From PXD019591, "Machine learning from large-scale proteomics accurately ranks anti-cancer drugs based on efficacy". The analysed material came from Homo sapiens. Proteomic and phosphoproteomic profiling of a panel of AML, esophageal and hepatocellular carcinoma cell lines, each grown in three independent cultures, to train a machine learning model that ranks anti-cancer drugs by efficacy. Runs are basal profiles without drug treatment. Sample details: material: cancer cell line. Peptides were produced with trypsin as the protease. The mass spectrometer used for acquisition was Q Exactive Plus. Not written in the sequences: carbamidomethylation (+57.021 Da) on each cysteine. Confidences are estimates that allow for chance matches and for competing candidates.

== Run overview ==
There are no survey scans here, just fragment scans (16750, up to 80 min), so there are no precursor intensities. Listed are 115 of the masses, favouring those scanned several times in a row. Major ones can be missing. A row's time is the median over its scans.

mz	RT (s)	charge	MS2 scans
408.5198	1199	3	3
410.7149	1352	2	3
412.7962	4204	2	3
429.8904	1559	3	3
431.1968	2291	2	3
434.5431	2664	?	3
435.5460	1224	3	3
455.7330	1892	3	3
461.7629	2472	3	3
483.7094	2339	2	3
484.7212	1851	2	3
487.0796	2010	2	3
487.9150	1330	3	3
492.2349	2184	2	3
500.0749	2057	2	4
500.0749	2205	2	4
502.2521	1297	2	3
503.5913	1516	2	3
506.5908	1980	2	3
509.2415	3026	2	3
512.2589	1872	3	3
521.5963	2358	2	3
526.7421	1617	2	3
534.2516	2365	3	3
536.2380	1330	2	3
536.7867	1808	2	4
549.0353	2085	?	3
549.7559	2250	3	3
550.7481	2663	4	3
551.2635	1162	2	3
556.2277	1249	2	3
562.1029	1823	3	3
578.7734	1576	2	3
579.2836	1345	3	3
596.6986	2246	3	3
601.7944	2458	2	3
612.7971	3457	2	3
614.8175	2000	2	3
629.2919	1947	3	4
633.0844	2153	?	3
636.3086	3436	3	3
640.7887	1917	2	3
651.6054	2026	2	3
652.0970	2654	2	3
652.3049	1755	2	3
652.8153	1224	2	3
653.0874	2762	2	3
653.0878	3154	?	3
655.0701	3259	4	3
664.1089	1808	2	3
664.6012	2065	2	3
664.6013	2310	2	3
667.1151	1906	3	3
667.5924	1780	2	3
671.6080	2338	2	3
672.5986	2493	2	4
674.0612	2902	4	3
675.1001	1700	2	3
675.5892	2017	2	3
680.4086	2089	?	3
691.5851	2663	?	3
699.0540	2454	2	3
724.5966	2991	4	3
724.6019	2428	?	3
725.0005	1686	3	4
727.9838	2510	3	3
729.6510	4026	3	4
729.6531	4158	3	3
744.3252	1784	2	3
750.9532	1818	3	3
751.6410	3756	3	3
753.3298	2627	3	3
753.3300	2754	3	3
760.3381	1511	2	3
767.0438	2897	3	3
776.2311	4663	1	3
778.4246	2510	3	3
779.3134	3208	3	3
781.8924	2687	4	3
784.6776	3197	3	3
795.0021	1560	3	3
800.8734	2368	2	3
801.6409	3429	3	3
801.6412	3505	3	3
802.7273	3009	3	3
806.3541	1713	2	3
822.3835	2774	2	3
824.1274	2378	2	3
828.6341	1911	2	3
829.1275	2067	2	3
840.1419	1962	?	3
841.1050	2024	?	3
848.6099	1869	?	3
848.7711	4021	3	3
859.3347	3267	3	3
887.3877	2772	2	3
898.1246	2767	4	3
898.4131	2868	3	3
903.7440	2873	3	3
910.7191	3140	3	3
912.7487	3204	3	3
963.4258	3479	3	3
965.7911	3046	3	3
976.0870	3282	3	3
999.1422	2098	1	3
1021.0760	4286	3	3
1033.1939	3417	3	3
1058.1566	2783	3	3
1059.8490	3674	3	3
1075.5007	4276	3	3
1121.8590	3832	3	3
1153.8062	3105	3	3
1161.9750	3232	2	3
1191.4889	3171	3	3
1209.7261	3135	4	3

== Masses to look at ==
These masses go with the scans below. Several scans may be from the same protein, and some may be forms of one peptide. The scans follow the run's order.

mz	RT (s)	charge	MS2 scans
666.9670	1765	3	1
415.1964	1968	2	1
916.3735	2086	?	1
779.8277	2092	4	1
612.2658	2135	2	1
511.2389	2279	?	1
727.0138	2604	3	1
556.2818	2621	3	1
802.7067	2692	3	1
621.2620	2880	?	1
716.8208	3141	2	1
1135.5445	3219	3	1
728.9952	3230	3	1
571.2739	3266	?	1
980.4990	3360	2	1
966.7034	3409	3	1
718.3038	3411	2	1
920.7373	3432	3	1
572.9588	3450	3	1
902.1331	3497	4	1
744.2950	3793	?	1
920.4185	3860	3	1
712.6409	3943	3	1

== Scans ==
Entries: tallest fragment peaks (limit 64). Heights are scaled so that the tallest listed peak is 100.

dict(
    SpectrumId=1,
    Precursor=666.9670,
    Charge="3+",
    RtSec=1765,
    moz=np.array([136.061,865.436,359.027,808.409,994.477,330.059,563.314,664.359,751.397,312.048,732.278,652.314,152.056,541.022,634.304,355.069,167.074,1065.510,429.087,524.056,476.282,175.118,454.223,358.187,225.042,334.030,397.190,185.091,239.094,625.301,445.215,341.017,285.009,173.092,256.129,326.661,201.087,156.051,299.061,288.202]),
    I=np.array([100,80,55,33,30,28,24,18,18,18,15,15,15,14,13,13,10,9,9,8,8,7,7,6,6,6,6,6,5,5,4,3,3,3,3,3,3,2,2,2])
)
Possible peptides:
1. GNS[+79.9663]RPGTPSAEGGSTSSTLR (more likely than not)
2. GNSRPGT[+79.9663]PSAEGGSTSSTLR (less likely)
The site of the modification is ambiguous.
Protein: General transcription factor IIF subunit 1 (GTF2F1, P35269)
Peak assignments for the first candidate: 173.092 [internal-AE-CO], 175.118 [y1], 185.091 [internal-PS], 201.087 [internal-AE], 256.129 [internal-PGT], 288.202 [y2], 326.661 [b7-H3PO4++], 397.190 [b4-H3PO4], 454.223 [b10-H3PO4++], 476.282 [y4], 563.314 [y5], 625.301 [y13++], 634.304 [p-H3PO4+++], 652.314 [b7-H3PO4], 664.359 [y6], 732.278 [b7-H2O], 751.397 [y7], 808.409 [y8], 865.436 [y9], 994.477 [y10], 1065.510 [y11]

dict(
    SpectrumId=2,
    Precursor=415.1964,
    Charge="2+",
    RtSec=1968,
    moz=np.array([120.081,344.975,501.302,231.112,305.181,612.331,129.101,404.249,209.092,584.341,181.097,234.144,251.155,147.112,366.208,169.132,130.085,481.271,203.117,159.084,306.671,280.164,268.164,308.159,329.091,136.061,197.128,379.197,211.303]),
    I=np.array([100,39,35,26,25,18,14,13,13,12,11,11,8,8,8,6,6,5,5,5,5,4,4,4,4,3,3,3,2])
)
Possible peptides:
1. FT[+79.9663]PVASK (almost certain)
Protein: Zyxin (ZYX, Q15942)
Peak assignments: 120.081 [immonium F], 129.101 [y1-H2O], 130.085 [y1-NH3], 147.112 [y1], 169.132 [internal-PV-CO], 197.128 [internal-PV], 231.112 [b2-H3PO4], 234.144 [y2], 251.155 [y5++], 268.164 [internal-PVA], 305.181 [y3], 329.091 [b2], 366.208 [p-H3PO4++], 404.249 [y4], 501.302 [y5], 584.341 [y6-H3PO4]

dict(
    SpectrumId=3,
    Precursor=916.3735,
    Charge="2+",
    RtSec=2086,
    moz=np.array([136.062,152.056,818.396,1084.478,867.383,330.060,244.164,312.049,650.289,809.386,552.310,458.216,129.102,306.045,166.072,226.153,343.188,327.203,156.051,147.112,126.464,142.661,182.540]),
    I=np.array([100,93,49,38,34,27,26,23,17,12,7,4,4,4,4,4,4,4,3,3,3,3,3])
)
Possible peptides:
1. RWDQTADQT[+79.9663]PGAT[+79.9663]PK (more likely than not)
2. RWDQT[+79.9663]ADQTPGAT[+79.9663]PK (less likely)
The site of the modification is ambiguous.
Protein: Splicing factor 3B subunit 1 (SF3B1, O75533)
Peak assignments for the first candidate: 129.102 [y1-H2O], 147.112 [y1], 226.153 [y2-H2O], 244.164 [y2], 327.203 [y3-H3PO4], 343.188 [b2], 458.216 [b3], 552.310 [y6-H3PO4], 650.289 [y6], 867.383 [p-H3PO4++], 1084.478 [b9-H3PO4]

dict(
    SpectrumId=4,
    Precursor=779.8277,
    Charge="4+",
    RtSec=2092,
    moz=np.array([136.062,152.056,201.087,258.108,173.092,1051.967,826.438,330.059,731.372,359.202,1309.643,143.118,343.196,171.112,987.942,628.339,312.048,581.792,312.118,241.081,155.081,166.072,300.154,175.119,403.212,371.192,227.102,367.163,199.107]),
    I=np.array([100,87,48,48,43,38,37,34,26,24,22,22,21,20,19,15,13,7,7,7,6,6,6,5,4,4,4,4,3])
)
Possible peptides:
1. AEGLEEADTGASGCHSHPEEQPTSIS[+79.9663]PSR (more likely than not)
2. AEGLEEADTGASGCHSHPEEQPTS[+79.9663]ISPSR (less likely)
The site of the modification is ambiguous.
Protein: Melanophilin (MLPH, Q9BV36)
Peak assignments for the first candidate: 143.118 [internal-GL-CO], 171.112 [internal-GL], 173.092 [a2], 175.119 [y1], 199.107 [internal-PT], 201.087 [b2], 227.102 [internal-PE], 258.108 [b3], 300.154 [internal-EGL], 343.196 [a4], 359.202 [y3], 371.192 [b4], 628.339 [y6-H3PO4], 826.438 [y8-H3PO4], 987.942 [y18-H3PO4++], 1051.967 [y20-H3PO4++], 1309.643 [y12-H3PO4]

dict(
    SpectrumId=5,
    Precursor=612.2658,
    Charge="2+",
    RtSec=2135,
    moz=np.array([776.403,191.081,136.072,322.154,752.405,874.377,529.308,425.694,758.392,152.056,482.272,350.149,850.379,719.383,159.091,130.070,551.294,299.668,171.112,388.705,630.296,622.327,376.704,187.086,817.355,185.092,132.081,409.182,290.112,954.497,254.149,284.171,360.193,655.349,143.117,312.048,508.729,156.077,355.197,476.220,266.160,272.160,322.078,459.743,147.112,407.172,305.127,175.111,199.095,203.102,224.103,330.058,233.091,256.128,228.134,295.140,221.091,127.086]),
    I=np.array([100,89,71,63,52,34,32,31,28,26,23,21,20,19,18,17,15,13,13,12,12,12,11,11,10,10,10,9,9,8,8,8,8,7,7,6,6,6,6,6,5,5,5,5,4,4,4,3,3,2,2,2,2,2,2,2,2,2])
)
Possible peptides:
1. YWGPAS[+79.9663]PTHK (almost certain)
Protein: Epidermal growth factor receptor kinase substrate 8-like protein 2 (EPS8L2, Q9H6S3)
Peak assignments: 147.112 [y1], 159.091 [immonium W], 266.160 [y2-H2O], 284.171 [y2], 322.154 [a2], 350.149 [b2], 360.193 [y7-H3PO4++], 388.705 [y8-H3PO4++], 407.172 [b3], 409.182 [y7++], 482.272 [y4], 551.294 [y5-H3PO4], 622.327 [y6-H3PO4], 719.383 [y7-H3PO4], 776.403 [y8-H3PO4], 817.355 [y7], 874.377 [y8]

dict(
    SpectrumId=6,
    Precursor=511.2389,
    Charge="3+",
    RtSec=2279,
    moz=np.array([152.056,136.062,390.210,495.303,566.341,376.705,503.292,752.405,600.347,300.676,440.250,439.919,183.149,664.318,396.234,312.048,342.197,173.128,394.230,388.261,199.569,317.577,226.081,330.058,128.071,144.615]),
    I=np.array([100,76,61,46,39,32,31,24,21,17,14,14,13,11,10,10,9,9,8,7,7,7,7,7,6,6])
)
Possible peptides:
1. GRLS[+79.9663]VAST[+79.9663]PISQR (more likely than not)
2. GRLS[+79.9663]VAS[+79.9663]TPISQR (less likely)
The site of the modification is ambiguous.
Protein: Nucleolar and spindle-associated protein 1 (NUSAP1, Q9BXS6)
Peak assignments for the first candidate: 300.676 [y5++], 342.197 [y6-H3PO4++], 390.210 [y3], 396.234 [b4-H3PO4], 495.303 [b5-H3PO4], 503.292 [y4], 566.341 [b6-H3PO4], 600.347 [y5], 664.318 [b6]

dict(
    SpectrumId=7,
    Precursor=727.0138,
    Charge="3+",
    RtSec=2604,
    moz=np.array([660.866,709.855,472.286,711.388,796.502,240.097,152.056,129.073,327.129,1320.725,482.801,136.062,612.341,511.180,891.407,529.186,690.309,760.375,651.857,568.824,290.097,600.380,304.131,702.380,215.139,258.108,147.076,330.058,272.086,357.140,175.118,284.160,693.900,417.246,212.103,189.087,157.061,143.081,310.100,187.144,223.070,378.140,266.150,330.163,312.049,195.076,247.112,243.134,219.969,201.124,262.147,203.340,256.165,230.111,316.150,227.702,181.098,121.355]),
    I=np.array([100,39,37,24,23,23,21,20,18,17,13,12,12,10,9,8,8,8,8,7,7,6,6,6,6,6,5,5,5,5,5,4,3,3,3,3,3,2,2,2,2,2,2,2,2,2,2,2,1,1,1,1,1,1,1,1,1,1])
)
Possible peptides:
1. EQSSDLTPSGDVS[+79.9663]PVKPLSR (almost certain)
Protein: Microprocessor complex subunit DGCR8 (DGCR8, Q8WYQ5)
Peak assignments: 175.118 [y1], 187.144 [internal-LT-CO], 201.124 [internal-LS], 215.139 [internal-LT], 230.111 [a2], 240.097 [b2-H2O], 258.108 [b2], 262.147 [y2], 272.086 [internal-SSD-H2O], 290.097 [internal-SSD], 316.150 [internal-SDL], 327.129 [b3-H2O], 330.163 [internal-DLT], 357.140 [internal-PSGD], 472.286 [y4], 482.801 [y9-H3PO4++], 529.186 [b5-H2O], 568.824 [y11-H3PO4++], 600.380 [y5], 612.341 [y12-H3PO4++], 660.866 [y13-H3PO4++], 709.855 [y13++], 711.388 [y14-H3PO4++], 760.375 [y14++], 796.502 [y7], 1320.725 [y13-H3PO4]

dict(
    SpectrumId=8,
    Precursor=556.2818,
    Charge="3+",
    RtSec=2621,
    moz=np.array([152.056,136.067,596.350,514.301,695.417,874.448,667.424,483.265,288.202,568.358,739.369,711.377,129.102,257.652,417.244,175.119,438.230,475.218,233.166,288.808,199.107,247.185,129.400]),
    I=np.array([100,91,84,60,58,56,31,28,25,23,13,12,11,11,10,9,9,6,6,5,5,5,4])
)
Possible peptides:
1. SRPAALVYS[+79.9663]QPEIR (almost certain)
Protein: Tyrosine-protein phosphatase non-receptor type 21 (PTPN21, Q16825)
Peak assignments: 175.119 [y1], 257.652 [y4++], 288.202 [y2], 417.244 [y3], 483.265 [b5], 514.301 [y4], 568.358 [a6], 596.350 [b6], 667.424 [a7], 695.417 [b7], 711.377 [y6-H3PO4]

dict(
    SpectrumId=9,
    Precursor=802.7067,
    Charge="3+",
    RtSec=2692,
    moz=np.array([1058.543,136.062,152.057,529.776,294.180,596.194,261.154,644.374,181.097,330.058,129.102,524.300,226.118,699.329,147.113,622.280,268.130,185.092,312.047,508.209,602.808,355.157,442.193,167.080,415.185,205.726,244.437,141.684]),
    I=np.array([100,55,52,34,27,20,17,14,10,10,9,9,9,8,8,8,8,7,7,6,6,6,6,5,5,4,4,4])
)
Possible peptides:
1. TT[+79.9663]SPEPQESPTLPSTEGQVVNK (less likely)
2. TTS[+79.9663]PEPQESPTLPSTEGQVVNK (less likely)
3. T[+79.9663]TSPEPQESPTLPSTEGQVVNK (less likely)
4. TTSPEPQES[+79.9663]PTLPSTEGQVVNK (less likely)
The site of the modification is ambiguous.
Protein: Smoothelin (SMTN, P53814)
Peak assignments for the first candidate: 129.102 [y1-H2O], 147.113 [y1], 185.092 [b2-H3PO4], 226.118 [internal-PQ], 261.154 [y2], 294.180 [y5++], 442.193 [internal-PQES], 529.776 [y10++], 596.194 [b5], 644.374 [y6], 1058.543 [y10]

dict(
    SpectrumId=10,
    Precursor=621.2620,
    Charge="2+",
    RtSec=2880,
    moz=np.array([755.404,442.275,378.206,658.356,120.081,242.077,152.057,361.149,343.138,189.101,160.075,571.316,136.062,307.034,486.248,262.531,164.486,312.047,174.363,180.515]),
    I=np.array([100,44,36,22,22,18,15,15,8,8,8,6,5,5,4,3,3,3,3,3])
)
Possible peptides:
1. DGS[+79.9663]FPSEPGLR (almost certain)
Protein: Cdc42 effector protein 1 (CDC42EP1, Q00587)
Peak assignments: 120.081 [immonium F], 242.077 [b3-H3PO4], 378.206 [y7++], 442.275 [y4], 486.248 [y9-H3PO4++], 571.316 [y5], 658.356 [y6], 755.404 [y7]

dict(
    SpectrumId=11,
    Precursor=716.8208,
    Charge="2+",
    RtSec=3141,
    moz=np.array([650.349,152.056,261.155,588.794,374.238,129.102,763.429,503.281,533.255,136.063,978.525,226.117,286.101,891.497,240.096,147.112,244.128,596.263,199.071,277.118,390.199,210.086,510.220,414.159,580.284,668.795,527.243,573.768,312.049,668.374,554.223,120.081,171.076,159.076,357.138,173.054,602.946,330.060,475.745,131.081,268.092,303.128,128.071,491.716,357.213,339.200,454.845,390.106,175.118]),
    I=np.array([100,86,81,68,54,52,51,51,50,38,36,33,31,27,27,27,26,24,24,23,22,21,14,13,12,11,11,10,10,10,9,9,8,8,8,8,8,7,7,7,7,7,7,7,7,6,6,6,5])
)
Possible peptides:
1. ASS[+79.9663]ESQIFELNK (highly likely)
Protein: Melanophilin (MLPH, Q9BV36)
Peak assignments: 120.081 [immonium F], 129.102 [y1-H2O], 131.081 [a2], 147.112 [y1], 159.076 [b2], 244.128 [y2-NH3], 261.155 [y2], 277.118 [internal-FE], 357.138 [b4-H3PO4], 357.213 [y3-NH3], 374.238 [y3], 390.199 [internal-IFE], 503.281 [y4], 588.794 [y10-H3PO4++], 650.349 [y5], 763.429 [y6], 891.497 [y7], 978.525 [y8]

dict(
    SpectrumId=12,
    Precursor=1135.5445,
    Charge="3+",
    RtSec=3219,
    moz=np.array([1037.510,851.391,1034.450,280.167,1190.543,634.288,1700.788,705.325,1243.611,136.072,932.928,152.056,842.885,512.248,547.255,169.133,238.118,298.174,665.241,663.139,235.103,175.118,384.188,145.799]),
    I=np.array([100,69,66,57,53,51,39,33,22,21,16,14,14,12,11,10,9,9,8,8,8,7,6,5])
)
Possible peptides:
1. GIPGFGNTGNISGAPVTYPSAGAQGVNNTASGNNSR (highly likely)
Protein: ATP-dependent RNA helicase DDX42 (DDX42, Q86XP3)
Peak assignments: 175.118 [y1], 280.167 [internal-PVT-H2O], 298.174 [internal-PVT], 384.188 [internal-PSAGA], 512.248 [internal-PSAGAQ], 547.255 [y5], 634.288 [y6], 705.325 [y7], 842.885 [y18-NH3++], 851.391 [y18++], 932.928 [y19++], 1034.450 [y10], 1190.543 [y12], 1243.611 [b14]

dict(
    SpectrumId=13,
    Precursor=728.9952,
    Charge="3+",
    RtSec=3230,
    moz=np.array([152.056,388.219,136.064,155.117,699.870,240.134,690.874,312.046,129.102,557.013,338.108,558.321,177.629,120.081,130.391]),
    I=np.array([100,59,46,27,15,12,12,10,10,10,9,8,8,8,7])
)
Possible peptides:
1. S[+79.9663]IGAS[+79.9663]PNPFSVHTATAVPSGK (about even)
Protein: DNA polymerase alpha catalytic subunit (POLA1, P09884), if the peptide is right
Peak assignments: 120.081 [immonium F], 129.102 [y1-H2O], 240.134 [b3-H3PO4], 338.108 [b3], 388.219 [y4], 558.321 [y6], 690.874 [y14-H2O++], 699.870 [y14++]

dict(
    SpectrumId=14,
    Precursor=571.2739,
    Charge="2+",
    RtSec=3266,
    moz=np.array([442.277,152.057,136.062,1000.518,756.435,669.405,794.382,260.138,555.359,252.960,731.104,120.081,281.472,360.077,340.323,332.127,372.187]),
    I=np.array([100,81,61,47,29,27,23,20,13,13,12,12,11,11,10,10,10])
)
Possible peptides:
1. AS[+79.9663]FSNLPGLR (highly likely)
Protein: G-protein-signaling modulator 2 (GPSM2, P81274)
Peak assignments: 120.081 [immonium F], 442.277 [y4], 555.359 [y5], 669.405 [y6], 756.435 [y7]

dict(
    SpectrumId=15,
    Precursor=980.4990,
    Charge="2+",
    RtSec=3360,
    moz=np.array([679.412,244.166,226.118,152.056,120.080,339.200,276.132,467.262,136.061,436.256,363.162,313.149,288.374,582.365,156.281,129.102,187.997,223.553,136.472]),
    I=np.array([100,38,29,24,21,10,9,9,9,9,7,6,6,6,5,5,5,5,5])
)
Possible peptides:
1. FQSPQIQATIS[+79.9663]PPLQPK (more likely than not)
2. FQSPQIQAT[+79.9663]ISPPLQPK (less likely)
The site of the modification is ambiguous.
Protein: ATP-dependent RNA helicase DHX29 (DHX29, Q7Z478)
Peak assignments for the first candidate: 120.080 [immonium F], 129.102 [y1-H2O], 226.118 [internal-PQ], 244.166 [y2], 276.132 [b2], 313.149 [internal-QSP], 339.200 [internal-PQI], 363.162 [b3], 436.256 [internal-PPLQ], 467.262 [internal-PQIQ], 582.365 [y5], 679.412 [y6]

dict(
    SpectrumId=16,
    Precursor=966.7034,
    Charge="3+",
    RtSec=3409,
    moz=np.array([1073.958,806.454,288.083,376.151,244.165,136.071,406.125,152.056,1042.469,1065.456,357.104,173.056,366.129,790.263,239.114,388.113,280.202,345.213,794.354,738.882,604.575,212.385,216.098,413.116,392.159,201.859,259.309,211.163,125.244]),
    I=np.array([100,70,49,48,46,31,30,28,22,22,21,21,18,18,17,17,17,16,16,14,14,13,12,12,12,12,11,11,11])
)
Possible peptides:
1. DGDSYDPYDFS[+79.9663]DTEEEM[+15.9949]PQVHTPK (less likely)
2. DGDSYDPYDFSDT[+79.9663]EEEM[+15.9949]PQVHTPK (less likely)
3. DGDSYDPY[+79.9663]DFSDTEEEM[+15.9949]PQVHTPK (less likely)
4. DGDSY[+79.9663]DPYDFSDTEEEM[+15.9949]PQVHTPK (less likely)
The site of the modification is ambiguous.
Protein: DNA replication licensing factor MCM3 (MCM3, P25205), if the peptide is right
Peak assignments for the first candidate: 173.056 [b2], 244.165 [y2], 288.083 [b3], 345.213 [y3], 357.104 [b4-H2O], 366.129 [internal-DSY], 376.151 [internal-YDP], 406.125 [internal-EEM[+15.9949]], 806.454 [y7]

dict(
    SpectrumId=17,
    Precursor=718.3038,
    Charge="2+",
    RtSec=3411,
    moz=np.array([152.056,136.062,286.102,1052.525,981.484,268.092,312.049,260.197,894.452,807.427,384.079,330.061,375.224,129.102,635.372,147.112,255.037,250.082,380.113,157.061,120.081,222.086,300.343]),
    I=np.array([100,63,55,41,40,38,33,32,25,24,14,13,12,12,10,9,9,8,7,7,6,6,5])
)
Possible peptides:
1. SS[+79.9663]EASSGDFLDLK (about even)
2. S[+79.9663]SEASSGDFLDLK (less likely)
The site of the modification is ambiguous.
Protein: Jupiter microtubule associated homolog 1 (JPT1, Q9UK76)
Peak assignments for the first candidate: 120.081 [immonium F], 129.102 [y1-H2O], 147.112 [y1], 157.061 [b2-H3PO4], 255.037 [b2], 260.197 [y2], 286.102 [b3-H3PO4], 375.224 [y3], 384.079 [b3], 635.372 [y5], 807.427 [y7], 894.452 [y8], 981.484 [y9], 1052.525 [y10]

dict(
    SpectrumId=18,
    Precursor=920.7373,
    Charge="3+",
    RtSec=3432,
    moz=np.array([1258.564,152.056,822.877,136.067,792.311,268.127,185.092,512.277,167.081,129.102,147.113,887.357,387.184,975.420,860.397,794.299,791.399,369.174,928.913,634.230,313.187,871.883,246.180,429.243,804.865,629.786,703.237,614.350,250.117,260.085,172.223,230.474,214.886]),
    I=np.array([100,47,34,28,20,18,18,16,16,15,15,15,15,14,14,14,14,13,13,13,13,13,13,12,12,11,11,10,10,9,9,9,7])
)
Possible peptides:
1. DSGSDTASAIIPSTTPSVDSDDES[+79.9663]VVK (about even)
2. DSGSDTASAIIPSTTPSVDS[+79.9663]DDESVVK (about even)
The site of the modification is ambiguous.
Protein: Rab11 family-interacting protein 1 (RAB11FIP1, Q6WKZ4)
Peak assignments for the first candidate: 129.102 [y1-H2O], 147.113 [y1], 167.081 [internal-PS-H2O], 185.092 [internal-PS], 246.180 [y2], 260.085 [b3], 387.184 [y7-H3PO4++], 629.786 [y12-H3PO4++], 634.230 [b7], 792.311 [b9], 822.877 [y16-H3PO4++], 860.397 [y8-H3PO4], 871.883 [y16++], 887.357 [b10-H2O], 975.420 [y9-H3PO4], 1258.564 [y12-H3PO4]

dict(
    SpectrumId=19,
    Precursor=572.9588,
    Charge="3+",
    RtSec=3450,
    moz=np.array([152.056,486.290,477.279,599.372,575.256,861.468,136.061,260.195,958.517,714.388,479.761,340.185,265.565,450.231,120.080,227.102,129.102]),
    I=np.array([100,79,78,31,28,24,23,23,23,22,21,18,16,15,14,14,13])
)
Possible peptides:
1. KT[+79.9663]PPAPSPFDLPELK (highly likely)
Protein: Chromosome-associated kinesin KIF4A (KIF4A, O95239)
Peak assignments: 120.080 [immonium F], 129.102 [y1-H2O], 227.102 [internal-PE], 260.195 [y2], 340.185 [internal-LPE], 450.231 [internal-PPAPS], 477.279 [b5-H3PO4], 479.761 [y8++], 486.290 [y4], 575.256 [b5], 599.372 [y5], 861.468 [y7], 958.517 [y8]

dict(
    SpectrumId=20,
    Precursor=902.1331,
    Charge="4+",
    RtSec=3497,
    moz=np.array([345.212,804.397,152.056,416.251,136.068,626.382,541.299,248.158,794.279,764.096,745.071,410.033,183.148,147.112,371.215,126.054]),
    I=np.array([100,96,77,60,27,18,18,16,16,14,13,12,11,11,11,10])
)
Possible peptides:
1. YMAENPTAGVVQEEEEDNLEYDS[+79.9663]DGNPIAPTK (less likely)
2. YMAENPTAGVVQEEEEDNLEY[+79.9663]DSDGNPIAPTK (less likely)
3. YMAENPT[+79.9663]AGVVQEEEEDNLEYDSDGNPIAPTK (less likely)
The site of the modification is ambiguous.
Protein: ATP-dependent RNA helicase DDX42 (DDX42, Q86XP3), if the peptide is right
Peak assignments for the first candidate: 147.112 [y1], 248.158 [y2], 345.212 [y3], 416.251 [y4], 626.382 [y6]

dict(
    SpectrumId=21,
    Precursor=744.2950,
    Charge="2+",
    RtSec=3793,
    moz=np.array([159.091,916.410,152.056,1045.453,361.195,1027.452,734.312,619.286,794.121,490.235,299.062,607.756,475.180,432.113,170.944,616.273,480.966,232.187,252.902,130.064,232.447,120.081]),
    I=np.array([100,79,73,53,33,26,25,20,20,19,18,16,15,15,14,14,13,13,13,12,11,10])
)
Possible peptides:
1. ASWES[+79.9663]LDEEWR (almost certain)
Protein: Cdc42 effector protein 1 (CDC42EP1, Q00587)
Peak assignments: 159.091 [immonium W], 361.195 [y2], 490.235 [y3], 616.273 [y9-H3PO4++], 619.286 [y4], 734.312 [y5], 916.410 [y7-H3PO4], 1045.453 [y8-H3PO4]

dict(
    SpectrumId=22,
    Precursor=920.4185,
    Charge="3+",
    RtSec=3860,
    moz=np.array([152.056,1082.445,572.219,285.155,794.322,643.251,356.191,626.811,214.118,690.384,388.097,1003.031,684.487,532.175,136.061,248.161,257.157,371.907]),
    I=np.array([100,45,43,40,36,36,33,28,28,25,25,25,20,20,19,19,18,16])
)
Possible peptides:
1. AAAAAAAATMALAAPSS[+79.9663]PTPES[+79.9663]PTMLTK (less likely)
2. AAAAAAAATMALAAPSSPT[+79.9663]PES[+79.9663]PTMLTK (less likely)
3. AAAAAAAATMALAAPS[+79.9663]SPTPES[+79.9663]PTMLTK (less likely)
4. AAAAAAAATMALAAPSS[+79.9663]PT[+79.9663]PESPTMLTK (less likely)
The site of the modification is ambiguous.
Protein: Inner centromere protein (INCENP, Q9NQS7), if the peptide is right
Peak assignments for the first candidate: 214.118 [b3], 248.161 [y2], 285.155 [b4], 356.191 [b5], 690.384 [y6]

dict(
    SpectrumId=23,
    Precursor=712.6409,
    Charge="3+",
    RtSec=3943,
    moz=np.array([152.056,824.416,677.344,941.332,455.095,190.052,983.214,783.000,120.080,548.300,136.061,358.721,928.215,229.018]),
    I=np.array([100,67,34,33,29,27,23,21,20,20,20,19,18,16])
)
Possible peptides:
1. [+42.0106]-M[+15.9949]ES[+79.9663]PTKEIEEFESNSLK (more likely than not)
2. [+42.0106]-M[+15.9949]ESPT[+79.9663]KEIEEFESNSLK (less likely)
The site of the modification is ambiguous.
Protein: Dual specificity calcium/calmodulin-dependent 3',5'-cyclic nucleotide phosphodiesterase 1C (PDE1C, Q14123)
Peak assignments for the first candidate: 120.080 [immonium F], 190.052 [b1], 548.300 [y5], 677.344 [y6], 824.416 [y7], 941.332 [b7]

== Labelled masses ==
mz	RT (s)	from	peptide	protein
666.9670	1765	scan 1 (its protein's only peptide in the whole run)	GNS[+79.9663]RPGTPSAEGGSTSSTLR (site uncertain)	GTF2F1 (rests on one peptide)
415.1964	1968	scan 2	FT[+79.9663]PVASK	ZYX
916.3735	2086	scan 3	RWDQTADQT[+79.9663]PGAT[+79.9663]PK (site uncertain)	SF3B1
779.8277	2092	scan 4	AEGLEEADTGASGCHSHPEEQPTSIS[+79.9663]PSR (site uncertain)	MLPH
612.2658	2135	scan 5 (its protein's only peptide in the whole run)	YWGPAS[+79.9663]PTHK	EPS8L2 (rests on one peptide)
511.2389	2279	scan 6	GRLS[+79.9663]VAST[+79.9663]PISQR (site uncertain)	NUSAP1
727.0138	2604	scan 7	EQSSDLTPSGDVS[+79.9663]PVKPLSR	DGCR8
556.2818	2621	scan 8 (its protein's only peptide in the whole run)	SRPAALVYS[+79.9663]QPEIR	PTPN21 (rests on one peptide)
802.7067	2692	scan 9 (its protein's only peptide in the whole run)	TT[+79.9663]SPEPQESPTLPSTEGQVVNK (site uncertain)	SMTN (rests on one peptide)
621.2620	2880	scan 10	DGS[+79.9663]FPSEPGLR	CDC42EP1
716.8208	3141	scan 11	ASS[+79.9663]ESQIFELNK	MLPH
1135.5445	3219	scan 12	GIPGFGNTGNISGAPVTYPSAGAQGVNNTASGNNSR	DDX42
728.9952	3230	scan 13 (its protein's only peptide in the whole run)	S[+79.9663]IGAS[+79.9663]PNPFSVHTATAVPSGK (uncertain)	POLA1, if the peptide is right (rests on one peptide)
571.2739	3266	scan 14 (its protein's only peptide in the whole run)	AS[+79.9663]FSNLPGLR	GPSM2 (rests on one peptide)
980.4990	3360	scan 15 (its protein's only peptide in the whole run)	FQSPQIQATIS[+79.9663]PPLQPK (site uncertain)	DHX29 (rests on one peptide)
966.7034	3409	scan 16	DGDSYDPYDFS[+79.9663]DTEEEM[+15.9949]PQVHTPK (only a guess)	MCM3, if the peptide is right
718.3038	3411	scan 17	SS[+79.9663]EASSGDFLDLK (site uncertain)	JPT1
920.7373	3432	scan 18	DSGSDTASAIIPSTTPSVDSDDES[+79.9663]VVK (site uncertain)	RAB11FIP1
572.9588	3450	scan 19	KT[+79.9663]PPAPSPFDLPELK	KIF4A
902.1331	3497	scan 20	YMAENPTAGVVQEEEEDNLEYDS[+79.9663]DGNPIAPTK (only a guess)	DDX42, if the peptide is right
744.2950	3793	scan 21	ASWES[+79.9663]LDEEWR	CDC42EP1
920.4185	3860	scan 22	AAAAAAAATMALAAPSS[+79.9663]PTPES[+79.9663]PTMLTK (only a guess)	INCENP, if the peptide is right
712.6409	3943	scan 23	[+42.0106]-M[+15.9949]ES[+79.9663]PTKEIEEFESNSLK (site uncertain)	PDE1C

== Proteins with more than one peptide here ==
- Scans 4 and 11: 2 peptides of Melanophilin (MLPH, Q9BV36). These scans cover residues 241-269 and 335-346 of its 600 residues.
- Scans 10 and 21: 2 peptides of Cdc42 effector protein 1 (CDC42EP1, Q00587). These scans cover residues 178-188 and 349-359 of its 391 residues.